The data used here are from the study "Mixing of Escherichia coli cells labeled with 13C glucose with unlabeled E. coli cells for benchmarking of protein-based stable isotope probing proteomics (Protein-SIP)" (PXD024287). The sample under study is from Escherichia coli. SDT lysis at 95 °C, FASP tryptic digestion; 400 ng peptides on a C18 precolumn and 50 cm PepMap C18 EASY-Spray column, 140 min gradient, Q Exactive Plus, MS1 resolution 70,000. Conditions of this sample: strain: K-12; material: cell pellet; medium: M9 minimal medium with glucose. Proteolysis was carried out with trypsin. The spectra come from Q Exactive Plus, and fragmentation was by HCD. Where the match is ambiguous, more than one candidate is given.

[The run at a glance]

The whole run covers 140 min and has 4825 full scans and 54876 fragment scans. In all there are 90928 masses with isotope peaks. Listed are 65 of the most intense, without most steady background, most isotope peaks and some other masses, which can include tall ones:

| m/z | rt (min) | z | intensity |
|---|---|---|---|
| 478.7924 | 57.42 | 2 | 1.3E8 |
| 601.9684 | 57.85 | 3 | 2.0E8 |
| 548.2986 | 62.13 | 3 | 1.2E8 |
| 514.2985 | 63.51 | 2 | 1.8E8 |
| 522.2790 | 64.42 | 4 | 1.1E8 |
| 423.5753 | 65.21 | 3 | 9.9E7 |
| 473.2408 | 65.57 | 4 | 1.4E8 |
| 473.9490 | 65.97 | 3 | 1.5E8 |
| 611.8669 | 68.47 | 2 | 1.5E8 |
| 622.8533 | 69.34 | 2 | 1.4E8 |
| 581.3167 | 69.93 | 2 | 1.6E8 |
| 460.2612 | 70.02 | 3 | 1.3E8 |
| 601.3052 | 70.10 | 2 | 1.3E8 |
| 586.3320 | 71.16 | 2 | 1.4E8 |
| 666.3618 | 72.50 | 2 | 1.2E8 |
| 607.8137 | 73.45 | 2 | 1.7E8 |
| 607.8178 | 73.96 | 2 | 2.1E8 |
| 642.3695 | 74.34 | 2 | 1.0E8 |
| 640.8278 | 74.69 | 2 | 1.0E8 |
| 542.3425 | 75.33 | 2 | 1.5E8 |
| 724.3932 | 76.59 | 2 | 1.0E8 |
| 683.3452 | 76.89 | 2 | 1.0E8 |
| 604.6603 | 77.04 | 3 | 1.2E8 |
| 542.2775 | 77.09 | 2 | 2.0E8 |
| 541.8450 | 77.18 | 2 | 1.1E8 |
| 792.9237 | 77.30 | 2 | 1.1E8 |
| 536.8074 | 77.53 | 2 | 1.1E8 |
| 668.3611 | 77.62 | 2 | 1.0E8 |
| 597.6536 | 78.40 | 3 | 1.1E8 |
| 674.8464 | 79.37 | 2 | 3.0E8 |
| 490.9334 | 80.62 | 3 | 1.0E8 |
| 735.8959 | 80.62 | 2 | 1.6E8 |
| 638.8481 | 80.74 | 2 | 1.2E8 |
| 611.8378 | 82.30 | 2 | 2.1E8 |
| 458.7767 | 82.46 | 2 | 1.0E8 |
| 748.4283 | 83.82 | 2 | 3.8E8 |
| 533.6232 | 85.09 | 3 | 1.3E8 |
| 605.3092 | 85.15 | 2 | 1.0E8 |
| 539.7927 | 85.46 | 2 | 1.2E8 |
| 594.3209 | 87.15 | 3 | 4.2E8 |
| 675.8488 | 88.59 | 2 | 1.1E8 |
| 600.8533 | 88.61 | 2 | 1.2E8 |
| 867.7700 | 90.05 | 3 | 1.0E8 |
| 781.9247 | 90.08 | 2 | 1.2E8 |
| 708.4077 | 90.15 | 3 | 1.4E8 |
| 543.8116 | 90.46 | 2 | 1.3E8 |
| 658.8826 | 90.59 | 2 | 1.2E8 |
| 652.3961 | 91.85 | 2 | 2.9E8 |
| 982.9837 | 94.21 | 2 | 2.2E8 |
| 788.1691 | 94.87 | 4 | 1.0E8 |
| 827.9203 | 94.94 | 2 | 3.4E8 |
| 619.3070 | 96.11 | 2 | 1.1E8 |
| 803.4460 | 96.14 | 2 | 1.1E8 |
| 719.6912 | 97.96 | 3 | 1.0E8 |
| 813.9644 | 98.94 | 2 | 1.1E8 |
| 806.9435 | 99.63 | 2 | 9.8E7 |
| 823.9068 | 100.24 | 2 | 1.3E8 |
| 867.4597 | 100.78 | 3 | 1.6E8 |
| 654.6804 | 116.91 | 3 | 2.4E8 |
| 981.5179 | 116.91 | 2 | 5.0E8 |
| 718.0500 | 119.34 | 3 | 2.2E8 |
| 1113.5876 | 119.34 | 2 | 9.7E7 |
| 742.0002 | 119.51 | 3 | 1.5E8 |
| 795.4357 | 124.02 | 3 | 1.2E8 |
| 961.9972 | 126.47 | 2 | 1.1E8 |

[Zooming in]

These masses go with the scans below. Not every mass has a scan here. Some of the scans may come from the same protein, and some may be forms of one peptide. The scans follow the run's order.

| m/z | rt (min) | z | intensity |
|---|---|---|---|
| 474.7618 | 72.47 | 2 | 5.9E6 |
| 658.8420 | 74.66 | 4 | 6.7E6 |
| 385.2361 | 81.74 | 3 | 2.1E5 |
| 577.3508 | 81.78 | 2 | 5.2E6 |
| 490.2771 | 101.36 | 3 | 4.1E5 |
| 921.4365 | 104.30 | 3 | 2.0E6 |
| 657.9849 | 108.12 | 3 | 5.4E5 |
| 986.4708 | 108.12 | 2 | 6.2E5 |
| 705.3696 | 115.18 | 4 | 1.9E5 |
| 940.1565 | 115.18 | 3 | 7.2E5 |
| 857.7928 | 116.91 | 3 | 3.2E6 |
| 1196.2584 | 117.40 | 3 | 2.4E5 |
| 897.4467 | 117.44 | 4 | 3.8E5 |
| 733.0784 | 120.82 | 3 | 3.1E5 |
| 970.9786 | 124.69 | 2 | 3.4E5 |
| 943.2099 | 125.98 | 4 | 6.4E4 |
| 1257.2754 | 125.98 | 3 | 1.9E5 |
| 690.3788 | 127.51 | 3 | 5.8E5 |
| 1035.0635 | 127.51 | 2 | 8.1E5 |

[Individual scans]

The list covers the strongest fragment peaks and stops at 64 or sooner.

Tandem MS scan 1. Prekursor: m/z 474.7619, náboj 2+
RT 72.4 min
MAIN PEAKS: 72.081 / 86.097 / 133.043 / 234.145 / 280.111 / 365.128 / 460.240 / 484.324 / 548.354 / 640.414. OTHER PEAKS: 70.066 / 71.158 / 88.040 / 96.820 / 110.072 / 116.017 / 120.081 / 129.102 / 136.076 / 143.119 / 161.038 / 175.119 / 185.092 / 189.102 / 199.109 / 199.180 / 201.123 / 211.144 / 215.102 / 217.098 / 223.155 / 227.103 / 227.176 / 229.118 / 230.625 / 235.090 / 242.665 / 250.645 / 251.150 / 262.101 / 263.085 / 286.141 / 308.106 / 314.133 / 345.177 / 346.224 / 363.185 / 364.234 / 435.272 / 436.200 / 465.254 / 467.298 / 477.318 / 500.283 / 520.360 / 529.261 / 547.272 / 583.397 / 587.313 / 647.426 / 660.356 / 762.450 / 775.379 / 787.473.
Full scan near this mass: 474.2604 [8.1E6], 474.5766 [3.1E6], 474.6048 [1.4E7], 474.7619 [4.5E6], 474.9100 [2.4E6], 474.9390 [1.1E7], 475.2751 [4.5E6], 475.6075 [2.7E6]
Best hit: SPDTLFIR [0.60]; alternatively C[Carbamidomethyl]FGVPLVR at M+1 [0.20]
Labelled peaks, taking the likeliest candidate:
- 70.066: imm P
- 86.097: imm L/I
- 88.040: imm D
- 120.081: imm F
- 175.119: y1
- 185.092: b2
- 435.272: y3
- 548.354: y4
Another precursor seems to contribute: HILIAVDLSPESK/3 at m/z 474.60, with y2 234.145, b2 251.150, y3 363.185, b3 364.234, y4 460.240, b4 477.318, y5 547.272, b6 647.426, y6 660.356, b7 762.450, y7 775.379

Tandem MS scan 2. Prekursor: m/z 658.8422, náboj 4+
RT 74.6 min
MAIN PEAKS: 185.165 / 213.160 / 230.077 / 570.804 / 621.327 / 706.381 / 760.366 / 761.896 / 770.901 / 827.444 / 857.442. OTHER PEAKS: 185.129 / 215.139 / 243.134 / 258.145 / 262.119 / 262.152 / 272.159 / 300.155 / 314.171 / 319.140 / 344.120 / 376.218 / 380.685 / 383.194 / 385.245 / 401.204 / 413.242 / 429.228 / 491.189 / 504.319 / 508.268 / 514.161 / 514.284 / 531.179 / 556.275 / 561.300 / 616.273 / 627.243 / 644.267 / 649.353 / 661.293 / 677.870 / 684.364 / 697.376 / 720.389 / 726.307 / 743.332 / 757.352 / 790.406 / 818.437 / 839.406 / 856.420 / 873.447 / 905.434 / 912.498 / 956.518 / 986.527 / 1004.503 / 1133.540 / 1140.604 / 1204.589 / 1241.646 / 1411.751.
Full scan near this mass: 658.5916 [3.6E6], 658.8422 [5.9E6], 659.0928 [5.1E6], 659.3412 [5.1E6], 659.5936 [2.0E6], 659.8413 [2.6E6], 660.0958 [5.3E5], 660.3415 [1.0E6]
Best hit: not identified
Part of the spectrum fits: IAEVDGNDPLFK/2 at m/z 659.34, with b2 185.129, b3 314.171, b4 413.242, y4 504.319, y7 790.406, y8 905.434, y9 1004.503, y10 1133.540, y11 1204.589

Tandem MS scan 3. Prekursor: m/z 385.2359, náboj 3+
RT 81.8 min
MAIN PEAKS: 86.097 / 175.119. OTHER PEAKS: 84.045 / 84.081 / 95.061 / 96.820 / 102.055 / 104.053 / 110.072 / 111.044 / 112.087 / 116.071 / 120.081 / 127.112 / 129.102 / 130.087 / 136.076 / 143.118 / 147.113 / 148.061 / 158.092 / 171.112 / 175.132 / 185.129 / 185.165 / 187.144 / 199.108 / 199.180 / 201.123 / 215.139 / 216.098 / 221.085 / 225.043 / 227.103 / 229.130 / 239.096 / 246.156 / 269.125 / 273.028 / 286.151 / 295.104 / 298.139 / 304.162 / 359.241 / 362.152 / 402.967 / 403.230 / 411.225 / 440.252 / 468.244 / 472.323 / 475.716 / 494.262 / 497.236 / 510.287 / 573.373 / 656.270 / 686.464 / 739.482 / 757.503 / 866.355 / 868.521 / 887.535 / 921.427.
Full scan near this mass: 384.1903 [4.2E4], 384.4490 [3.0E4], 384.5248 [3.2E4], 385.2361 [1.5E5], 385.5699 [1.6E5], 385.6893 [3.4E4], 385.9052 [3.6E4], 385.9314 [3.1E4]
Best hit: VAPEALTLLAR [0.99]
Labelled peaks:
- 84.045: imm E-H2O
- 86.097: imm L/I
- 102.055: imm E
- 112.087: imm R-NH3
- 143.118: a2
- 158.092: y1-NH3
- 171.112: b2
- 175.119: y1
- 185.129: internal AL
- 187.144: internal LT-CO
- 199.108: internal PE-CO
- 215.139: internal LT
- 227.103: internal PE
- 229.130: y2-NH3
- 246.156: y2
- 298.139: internal APE
- 359.241: y3
- 411.225: internal PEAL
- 440.252: a5
- 468.244: b5
- 472.323: y4
- 573.373: y5
- 686.464: y6
- 739.482: y7-H2O
- 757.503: y7
- 868.521: y8-H2O

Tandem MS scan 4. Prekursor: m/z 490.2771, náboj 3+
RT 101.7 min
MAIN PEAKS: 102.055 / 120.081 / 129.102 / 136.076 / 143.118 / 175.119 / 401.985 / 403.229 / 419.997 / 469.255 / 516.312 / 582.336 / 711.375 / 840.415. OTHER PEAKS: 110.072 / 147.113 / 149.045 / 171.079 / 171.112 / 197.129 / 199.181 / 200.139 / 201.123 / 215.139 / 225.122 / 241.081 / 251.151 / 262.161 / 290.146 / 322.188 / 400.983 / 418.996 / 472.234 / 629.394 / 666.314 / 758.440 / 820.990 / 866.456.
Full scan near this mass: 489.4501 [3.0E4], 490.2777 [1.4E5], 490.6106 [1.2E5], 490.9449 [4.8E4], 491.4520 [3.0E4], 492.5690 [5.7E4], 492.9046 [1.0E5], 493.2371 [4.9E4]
Best hit: HLAFIEEILLDR [0.99]
Labelled peaks:
- 102.055: imm E
- 110.072: imm H
- 120.081: imm F
- 175.119: y1
- 251.151: b2
- 290.146: y2
- 322.188: b3
- 403.229: y3
- 469.255: b4
- 516.312: y4
- 582.336: b5
- 629.394: y5
- 711.375: b6
- 758.440: y6
- 840.415: b7

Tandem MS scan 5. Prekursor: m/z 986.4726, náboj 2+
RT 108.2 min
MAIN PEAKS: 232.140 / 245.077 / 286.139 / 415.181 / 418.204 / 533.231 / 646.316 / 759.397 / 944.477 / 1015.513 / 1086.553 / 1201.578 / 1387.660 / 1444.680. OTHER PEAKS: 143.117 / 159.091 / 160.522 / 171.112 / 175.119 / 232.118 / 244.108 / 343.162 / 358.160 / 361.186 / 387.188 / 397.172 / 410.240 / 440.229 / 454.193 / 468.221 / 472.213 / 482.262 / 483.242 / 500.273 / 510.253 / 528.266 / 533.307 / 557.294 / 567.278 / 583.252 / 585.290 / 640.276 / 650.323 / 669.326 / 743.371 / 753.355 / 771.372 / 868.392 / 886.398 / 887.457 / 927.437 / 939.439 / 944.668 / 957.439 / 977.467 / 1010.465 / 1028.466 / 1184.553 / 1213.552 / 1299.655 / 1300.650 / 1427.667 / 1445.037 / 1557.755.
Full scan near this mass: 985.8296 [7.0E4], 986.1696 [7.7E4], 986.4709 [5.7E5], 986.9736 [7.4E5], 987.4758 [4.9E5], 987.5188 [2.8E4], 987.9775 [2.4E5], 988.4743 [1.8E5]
Best hit: GLDELGWDAAGQLIDGEGR [0.99]
Labelled peaks:
- 143.117: a2
- 159.091: imm W
- 171.112: b2
- 175.119: y1
- 232.140: y2
- 244.108: internal GW
- 245.077: internal DE
- 286.139: b3
- 358.160: internal LDE
- 361.186: y3
- 387.188: a4
- 397.172: b4-H2O
- 415.181: b4
- 418.204: y4
- 500.273: a5
- 510.253: b5-H2O
- 528.266: b5
- 533.231: y5
- 557.294: a6
- 567.278: b6-H2O
- 585.290: b6
- 646.316: y6
- 743.371: a7
- 753.355: b7-H2O
- 759.397: y7
- 771.372: b7
- 868.392: b8-H2O
- 886.398: b8
- 887.457: y8
- 944.477: y9
- 957.439: b9
- 977.467: precursor-H2O^2
- 1010.465: b10-H2O
- 1015.513: y10
- 1028.466: b10
- 1086.553: y11
- 1184.553: y12-NH3
- 1201.578: y12
- 1213.552: b12
- 1387.660: y13
- 1427.667: y14-NH3
- 1444.680: y14
- 1557.755: y15

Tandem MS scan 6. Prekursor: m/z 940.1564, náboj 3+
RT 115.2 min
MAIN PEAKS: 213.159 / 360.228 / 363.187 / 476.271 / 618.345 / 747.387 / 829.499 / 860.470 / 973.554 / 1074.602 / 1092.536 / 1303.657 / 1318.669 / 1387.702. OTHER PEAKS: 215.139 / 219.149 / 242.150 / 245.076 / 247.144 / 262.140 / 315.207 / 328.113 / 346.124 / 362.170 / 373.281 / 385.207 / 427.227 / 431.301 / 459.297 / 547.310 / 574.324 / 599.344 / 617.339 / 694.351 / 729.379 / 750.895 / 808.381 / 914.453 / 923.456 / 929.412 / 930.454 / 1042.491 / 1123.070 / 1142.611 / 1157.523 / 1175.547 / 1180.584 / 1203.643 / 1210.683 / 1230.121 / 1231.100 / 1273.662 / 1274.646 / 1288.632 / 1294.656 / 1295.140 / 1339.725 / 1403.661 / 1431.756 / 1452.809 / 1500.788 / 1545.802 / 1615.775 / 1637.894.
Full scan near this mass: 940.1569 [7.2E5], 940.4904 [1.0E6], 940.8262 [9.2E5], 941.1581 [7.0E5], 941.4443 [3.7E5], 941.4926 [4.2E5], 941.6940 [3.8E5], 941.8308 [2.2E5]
Best hit: IVFVDVRPDTMNIDETLIEAAITDK [0.99]
Labelled peaks:
- 213.159: b2
- 215.139: internal TL
- 219.149: internal VF-CO
- 245.076: internal DE
- 247.144: internal VF
- 262.140: y2
- 328.113: internal DET-H2O
- 346.124: internal DET
- 360.228: b3
- 362.170: internal FVD
- 363.187: y3
- 385.207: internal IEAA
- 431.301: a4
- 459.297: b4
- 476.271: y4
- 547.310: y5
- 574.324: b5
- 618.345: y6
- 694.351: b12^2
- 729.379: y7-H2O
- 747.387: y7
- 750.895: b13^2
- 829.499: b7
- 860.470: y8
- 914.453: b16-H2O^2
- 923.456: b16^2
- 973.554: y9
- 1074.602: y10
- 1123.070: y20^2
- 1142.611: b10
- 1180.584: y21^2
- 1203.643: y11
- 1230.121: y22^2
- 1273.662: b11
- 1294.656: y23-H2O^2
- 1295.140: y23-NH3^2
- 1303.657: y23^2
- 1318.669: y12
- 1387.702: b12
- 1431.756: y13
- 1500.788: b13
- 1545.802: y14

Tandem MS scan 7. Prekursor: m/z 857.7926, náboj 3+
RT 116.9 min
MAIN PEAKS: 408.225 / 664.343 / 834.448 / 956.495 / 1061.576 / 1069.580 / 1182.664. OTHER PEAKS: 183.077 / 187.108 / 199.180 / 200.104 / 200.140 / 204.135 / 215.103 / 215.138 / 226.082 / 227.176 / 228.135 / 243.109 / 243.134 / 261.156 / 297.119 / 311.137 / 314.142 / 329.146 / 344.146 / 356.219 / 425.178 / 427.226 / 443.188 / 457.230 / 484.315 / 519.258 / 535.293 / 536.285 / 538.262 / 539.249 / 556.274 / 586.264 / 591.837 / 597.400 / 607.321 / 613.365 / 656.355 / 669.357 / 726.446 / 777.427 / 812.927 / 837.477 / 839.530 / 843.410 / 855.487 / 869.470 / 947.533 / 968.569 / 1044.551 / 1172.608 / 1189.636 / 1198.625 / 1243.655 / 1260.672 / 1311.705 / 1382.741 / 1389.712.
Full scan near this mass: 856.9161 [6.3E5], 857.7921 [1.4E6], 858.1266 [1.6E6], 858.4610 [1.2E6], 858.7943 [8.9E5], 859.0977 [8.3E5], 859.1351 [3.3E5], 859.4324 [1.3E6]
Best hit: DVELEKELLIEAQNLGLGAQFGGK [0.99]
Labelled peaks:
- 187.108: a2
- 199.180: internal LL-CO
- 200.104: internal AQ
- 200.140: internal NL-CO
- 204.135: y2
- 215.103: b2
- 215.138: internal EL-CO
- 227.176: internal LL
- 228.135: internal NL
- 243.109: internal QN
- 243.134: internal EL
- 261.156: y3
- 311.137: internal EAQ-H2O
- 329.146: internal EAQ
- 344.146: b3
- 356.219: internal ELL
- 408.225: y4
- 443.188: internal EAQN
- 457.230: b4
- 484.315: internal KELL
- 519.258: y5-NH3
- 535.293: b9^2
- 536.285: y5
- 591.837: b10^2
- 607.321: y6
- 656.355: b11^2
- 664.343: y7
- 777.427: y8
- 812.927: b14^2
- 834.448: y9
- 843.410: b7
- 869.470: b15^2
- 947.533: y10
- 956.495: b8
- 1044.551: y11-NH3
- 1061.576: y11
- 1069.580: b9
- 1172.608: y12-NH3
- 1182.664: b10
- 1189.636: y12
- 1243.655: y13-NH3
- 1260.672: y13
- 1311.705: b11
- 1382.741: b12
- 1389.712: y14

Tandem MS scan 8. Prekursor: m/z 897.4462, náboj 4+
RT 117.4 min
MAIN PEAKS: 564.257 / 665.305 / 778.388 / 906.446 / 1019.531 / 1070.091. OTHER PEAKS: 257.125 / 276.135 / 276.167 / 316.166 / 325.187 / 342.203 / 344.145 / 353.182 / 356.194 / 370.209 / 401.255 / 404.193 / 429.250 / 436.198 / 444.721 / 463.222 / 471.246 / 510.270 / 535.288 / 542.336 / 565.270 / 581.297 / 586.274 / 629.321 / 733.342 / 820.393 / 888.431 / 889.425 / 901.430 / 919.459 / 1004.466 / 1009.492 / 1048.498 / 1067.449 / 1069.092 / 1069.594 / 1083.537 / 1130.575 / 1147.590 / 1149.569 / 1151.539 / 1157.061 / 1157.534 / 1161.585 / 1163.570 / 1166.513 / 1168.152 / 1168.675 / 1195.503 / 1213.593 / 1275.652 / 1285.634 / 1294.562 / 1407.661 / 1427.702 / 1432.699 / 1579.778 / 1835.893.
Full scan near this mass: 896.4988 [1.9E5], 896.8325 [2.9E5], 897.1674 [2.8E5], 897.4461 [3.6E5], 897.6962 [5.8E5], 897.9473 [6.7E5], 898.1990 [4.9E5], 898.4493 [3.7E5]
Best hit: IEVEDFPAFILVDDKGNDFFQQIQLTQC[Carbamidomethyl]TR [0.99]
Labelled peaks:
- 257.125: internal QQ
- 276.135: internal FQ
- 276.167: y2
- 316.166: internal FPA
- 342.203: b3
- 344.145: internal VED
- 370.209: internal QQI
- 404.193: internal FQQ
- 429.250: internal PAFI
- 436.198: y3
- 444.721: y7-H2O^2
- 471.246: b4
- 510.270: y8^2
- 542.336: internal PAFIL
- 564.257: y4
- 586.274: b5
- 629.321: y10-H2O^2
- 665.305: y5
- 733.342: b6
- 778.388: y6
- 888.431: y7-H2O
- 889.425: y7-NH3
- 901.430: b8
- 906.446: y7
- 1009.492: b18^2
- 1019.531: y8
- 1048.498: b9
- 1147.590: y9
- 1157.061: y19^2
- 1161.585: b10
- 1213.593: y20^2
- 1275.652: y10

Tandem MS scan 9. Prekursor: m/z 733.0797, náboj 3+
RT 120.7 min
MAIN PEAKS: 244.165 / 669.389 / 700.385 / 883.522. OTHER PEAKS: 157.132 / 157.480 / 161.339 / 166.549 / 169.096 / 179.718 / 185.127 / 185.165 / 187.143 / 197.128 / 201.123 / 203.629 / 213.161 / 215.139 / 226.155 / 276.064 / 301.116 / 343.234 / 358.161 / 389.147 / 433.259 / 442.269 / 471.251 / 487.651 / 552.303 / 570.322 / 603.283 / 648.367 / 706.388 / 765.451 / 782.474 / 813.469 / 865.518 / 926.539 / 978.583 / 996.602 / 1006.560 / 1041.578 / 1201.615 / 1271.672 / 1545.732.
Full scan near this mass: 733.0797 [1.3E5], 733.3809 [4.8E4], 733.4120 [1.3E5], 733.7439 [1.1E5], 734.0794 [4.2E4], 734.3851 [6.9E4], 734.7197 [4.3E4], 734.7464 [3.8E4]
Best hit: KNIDVVLTIC[Carbamidomethyl]DLLDEIVPK [0.99]
Labelled peaks:
- 185.165: internal VL-CO
- 187.143: internal LT-CO
- 197.128: internal VP
- 213.161: internal VL
- 215.139: internal LT
- 226.155: y2-H2O
- 244.165: y2
- 276.064: internal C[Carbamidomethyl]D
- 343.234: y3
- 358.161: internal LDE
- 389.147: internal IC[Carbamidomethyl]D
- 433.259: b8-H2O^2
- 442.269: b8^2
- 471.251: b4
- 552.303: b5-H2O
- 570.322: b5
- 669.389: b6
- 700.385: y6
- 765.451: b7-NH3
- 782.474: b7
- 813.469: y7
- 865.518: b8-H2O
- 883.522: b8
- 926.539: y8
- 978.583: b9-H2O
- 996.602: b9
- 1041.578: y9
- 1201.615: y10
- 1271.672: b11

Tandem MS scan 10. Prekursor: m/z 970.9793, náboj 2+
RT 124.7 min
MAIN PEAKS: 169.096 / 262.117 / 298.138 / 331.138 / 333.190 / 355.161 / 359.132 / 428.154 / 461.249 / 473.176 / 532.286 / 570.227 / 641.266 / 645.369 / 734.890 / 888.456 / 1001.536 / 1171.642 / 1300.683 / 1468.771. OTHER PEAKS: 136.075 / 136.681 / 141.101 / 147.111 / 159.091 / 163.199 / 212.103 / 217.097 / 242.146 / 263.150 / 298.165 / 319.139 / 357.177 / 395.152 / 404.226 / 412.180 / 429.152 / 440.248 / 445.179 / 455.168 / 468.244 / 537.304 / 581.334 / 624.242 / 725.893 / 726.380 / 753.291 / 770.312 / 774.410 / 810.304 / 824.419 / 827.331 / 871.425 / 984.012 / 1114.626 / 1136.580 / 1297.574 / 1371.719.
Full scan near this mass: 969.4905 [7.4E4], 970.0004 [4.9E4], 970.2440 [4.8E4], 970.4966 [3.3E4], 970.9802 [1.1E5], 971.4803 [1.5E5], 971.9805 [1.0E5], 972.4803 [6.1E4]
Best hit: GN[Ammonia-loss]GFNPAEGLINELAGAWK [0.70]
Labelled peaks:
- 141.101: internal PA-CO
- 147.111: y1
- 159.091: imm W
- 169.096: internal PA
- 212.103: internal NP
- 262.117: internal FN
- 298.138: internal PAE
- 319.139: internal GFN
- 331.138: a4
- 333.190: y2
- 355.161: internal PAEG
- 357.177: internal INE
- 359.132: b4
- 404.226: y3
- 412.180: internal NPAE
- 445.179: a5
- 455.168: b5-H2O
- 461.249: y4
- 468.244: internal PAEGL
- 473.176: b5
- 532.286: y5
- 570.227: b6
- 624.242: b7-NH3
- 641.266: b7
- 645.369: y6
- 726.380: y14-NH3^2
- 734.890: y14^2
- 770.312: b8
- 774.410: y7
- 810.304: b9-NH3
- 827.331: b9
- 871.425: y8-NH3
- 888.456: y8
- 1001.536: y9
- 1114.626: y10
- 1171.642: y11
- 1300.683: y12
- 1371.719: y13
- 1468.771: y14

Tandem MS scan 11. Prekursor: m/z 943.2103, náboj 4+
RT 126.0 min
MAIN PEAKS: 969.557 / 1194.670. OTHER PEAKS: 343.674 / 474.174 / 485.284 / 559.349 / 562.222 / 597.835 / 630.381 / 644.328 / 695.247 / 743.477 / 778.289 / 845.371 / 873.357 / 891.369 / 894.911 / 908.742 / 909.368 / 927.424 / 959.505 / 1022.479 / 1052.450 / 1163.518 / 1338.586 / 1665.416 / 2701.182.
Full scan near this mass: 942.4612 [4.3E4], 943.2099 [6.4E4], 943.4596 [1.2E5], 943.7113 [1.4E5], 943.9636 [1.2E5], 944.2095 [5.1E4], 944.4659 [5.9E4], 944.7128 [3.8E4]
Best hit: DTFDDTTILGWMIQTEDTEYSLPQPEIAGELLK [0.90]
Labelled peaks:
- 485.284: y9^2
- 559.349: y5
- 597.835: y11^2
- 630.381: y6
- 695.247: b6
- 743.477: y7
- 778.289: b7-H2O
- 891.369: b8-H2O
- 909.368: b8
- 969.557: y9
- 1022.479: b9
- 1194.670: y11

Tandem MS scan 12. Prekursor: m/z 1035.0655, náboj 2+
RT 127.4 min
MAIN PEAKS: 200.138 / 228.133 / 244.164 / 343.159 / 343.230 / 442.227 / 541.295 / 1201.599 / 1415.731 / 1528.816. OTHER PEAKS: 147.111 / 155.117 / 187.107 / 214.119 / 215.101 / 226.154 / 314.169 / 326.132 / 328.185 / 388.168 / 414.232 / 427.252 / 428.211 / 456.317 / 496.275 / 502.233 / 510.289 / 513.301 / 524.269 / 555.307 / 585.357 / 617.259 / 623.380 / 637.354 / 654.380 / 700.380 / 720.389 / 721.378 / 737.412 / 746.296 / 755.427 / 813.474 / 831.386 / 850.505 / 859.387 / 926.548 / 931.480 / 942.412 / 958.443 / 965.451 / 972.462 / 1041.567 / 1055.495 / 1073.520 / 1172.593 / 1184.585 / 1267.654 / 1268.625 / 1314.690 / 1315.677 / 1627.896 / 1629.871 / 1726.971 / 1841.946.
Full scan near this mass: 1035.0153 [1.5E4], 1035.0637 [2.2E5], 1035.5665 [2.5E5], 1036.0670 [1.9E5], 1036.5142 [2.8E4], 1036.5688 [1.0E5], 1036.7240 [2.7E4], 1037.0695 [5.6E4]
Relative to scan 9, the neutral mass is about 128.10 Da lighter. Shared peaks include scan 9's y2, y3, y6, y7, y8, y9 and y10. Shifted by that mass: that scan's b4 to 343.159 (b3 here), b5 to 442.227 (b4 here), b6 to 541.295 (b5 here), b7 to 654.380 (b6 here), b8 to 755.427 (b7 here).
Best hit: NIDVVLTIC[Carbamidomethyl]DLLDEIVPK [0.99]
Labelled peaks:
- 147.111: y1
- 187.107: internal DV-CO
- 200.138: a2
- 215.101: internal DV
- 226.154: y2-H2O
- 228.133: b2
- 244.164: y2
- 314.169: internal DVV
- 326.132: b3-NH3
- 328.185: internal IDV
- 343.159: b3
- 343.230: y3
- 414.232: a4
- 427.252: internal IDVV
- 442.227: b4
- 456.317: y4
- 502.233: internal IC[Carbamidomethyl]DL
- 513.301: a5
- 524.269: b5-NH3
- 541.295: b5
- 585.357: y5
- 637.354: b6-NH3
- 654.380: b6
- 700.380: y6
- 737.412: b7-H2O
- 755.427: b7
- 813.474: y7
- 850.505: b8-H2O
- 926.548: y8
- 1041.567: y9
- 1184.585: y10-NH3
- 1201.599: y10
- 1314.690: y11
- 1415.731: y12
- 1528.816: y13
- 1627.896: y14
- 1726.971: y15
- 1841.946: y16

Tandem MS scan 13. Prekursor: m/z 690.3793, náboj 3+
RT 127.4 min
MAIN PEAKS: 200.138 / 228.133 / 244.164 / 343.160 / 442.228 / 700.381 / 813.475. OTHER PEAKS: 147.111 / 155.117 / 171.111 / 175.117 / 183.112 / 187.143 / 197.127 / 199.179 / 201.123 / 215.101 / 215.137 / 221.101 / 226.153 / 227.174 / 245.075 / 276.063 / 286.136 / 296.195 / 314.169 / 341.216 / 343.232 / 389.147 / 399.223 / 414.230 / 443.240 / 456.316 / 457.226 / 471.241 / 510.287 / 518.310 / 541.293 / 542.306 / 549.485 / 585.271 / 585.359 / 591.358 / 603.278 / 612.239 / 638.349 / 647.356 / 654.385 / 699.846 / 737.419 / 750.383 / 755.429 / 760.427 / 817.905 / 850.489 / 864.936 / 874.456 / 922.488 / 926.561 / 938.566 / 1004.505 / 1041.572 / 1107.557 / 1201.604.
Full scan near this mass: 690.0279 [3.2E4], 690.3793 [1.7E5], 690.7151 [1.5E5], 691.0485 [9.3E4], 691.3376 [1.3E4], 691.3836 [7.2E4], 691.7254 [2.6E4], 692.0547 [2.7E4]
Same neutral mass as scan 12, at another charge and at about the same time. Recurring here: that scan's y3, y4, y5, y6, y7, y8, y9 and y10.
Best hit: NIDVVLTIC[Carbamidomethyl]DLLDEIVPK [0.99]
Labelled peaks:
- 147.111: y1
- 187.143: internal LT-CO
- 197.127: internal VP
- 199.179: internal LL-CO
- 200.138: a2
- 215.101: internal DV
- 215.137: internal LT
- 226.153: y2-H2O
- 227.174: internal LL
- 228.133: b2
- 244.164: y2
- 245.075: internal DE
- 276.063: internal C[Carbamidomethyl]D
- 314.169: internal DVV
- 343.160: b3
- 343.232: y3
- 389.147: internal IC[Carbamidomethyl]D
- 414.230: a4
- 442.228: b4
- 456.316: y4
- 457.226: internal DLLD
- 471.241: internal LLDE
- 541.293: b5
- 585.359: y5
- 654.385: b6
- 699.846: y12-NH3^2
- 700.381: y6
- 737.419: b7-H2O
- 755.429: b7
- 813.475: y7
- 850.489: b8-H2O
- 926.561: y8
- 1041.572: y9
- 1201.604: y10

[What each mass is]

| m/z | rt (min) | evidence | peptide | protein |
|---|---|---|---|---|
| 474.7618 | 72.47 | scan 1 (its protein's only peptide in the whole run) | SPDTLFIR (uncertain) | Type III secretion system LEE needle length regulator EscP (Q7A9P6), if the peptide is right (rests on one peptide) |
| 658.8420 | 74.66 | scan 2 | unknown | - |
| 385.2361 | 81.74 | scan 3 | VAPEALTLLAR | fumA |
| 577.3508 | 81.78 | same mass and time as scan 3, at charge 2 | VAPEALTLLAR | fumA |
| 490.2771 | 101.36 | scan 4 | HLAFIEEILLDR | pdhR |
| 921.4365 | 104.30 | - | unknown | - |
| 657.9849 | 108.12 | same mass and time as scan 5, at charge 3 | GLDELGWDAAGQLIDGEGR | gss |
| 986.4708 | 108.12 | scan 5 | GLDELGWDAAGQLIDGEGR | gss |
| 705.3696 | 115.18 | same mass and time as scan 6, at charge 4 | IVFVDVRPDTMNIDETLIEAAITDK | wecE |
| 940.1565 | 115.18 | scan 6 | IVFVDVRPDTMNIDETLIEAAITDK | wecE |
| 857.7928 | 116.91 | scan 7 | DVELEKELLIEAQNLGLGAQFGGK | fumA |
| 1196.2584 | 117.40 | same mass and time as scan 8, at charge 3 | IEVEDFPAFILVDDKGNDFFQQIQLTQC[Carbamidomethyl]TR | fumA |
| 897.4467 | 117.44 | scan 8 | IEVEDFPAFILVDDKGNDFFQQIQLTQC[Carbamidomethyl]TR | fumA |
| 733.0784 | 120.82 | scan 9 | KNIDVVLTIC[Carbamidomethyl]DLLDEIVPK | rfbB |
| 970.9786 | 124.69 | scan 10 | GN[Ammonia-loss]GFNPAEGLINELAGAWK (uncertain) | gss, if the peptide is right |
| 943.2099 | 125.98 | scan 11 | DTFDDTTILGWMIQTEDTEYSLPQPEIAGELLK | gss |
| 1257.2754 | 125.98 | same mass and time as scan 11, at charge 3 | DTFDDTTILGWMIQTEDTEYSLPQPEIAGELLK | gss |
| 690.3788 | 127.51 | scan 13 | NIDVVLTIC[Carbamidomethyl]DLLDEIVPK | rfbB |
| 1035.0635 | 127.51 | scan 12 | NIDVVLTIC[Carbamidomethyl]DLLDEIVPK | rfbB |

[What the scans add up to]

- Scans 3, 7 and 8: 3 peptides of Fumarate hydratase class I, aerobic (fumA, Q8X4P8). These scans cover residues 42-52, 269-292 and 516-545 of its 548 residues.
- Scans 5 and 11: 2 peptides of Bifunctional glutathionylspermidine synthetase/amidase (gss, P0AES0). These scans cover residues 178-210 and 415-433 of its 619 residues. Scan 10 may belong here too.
- Scans 9, 12 and 13: 2 peptides of dTDP-glucose 4,6-dehydratase 1 (rfbB, P37759). These scans cover residues 265-283 of its 361 residues.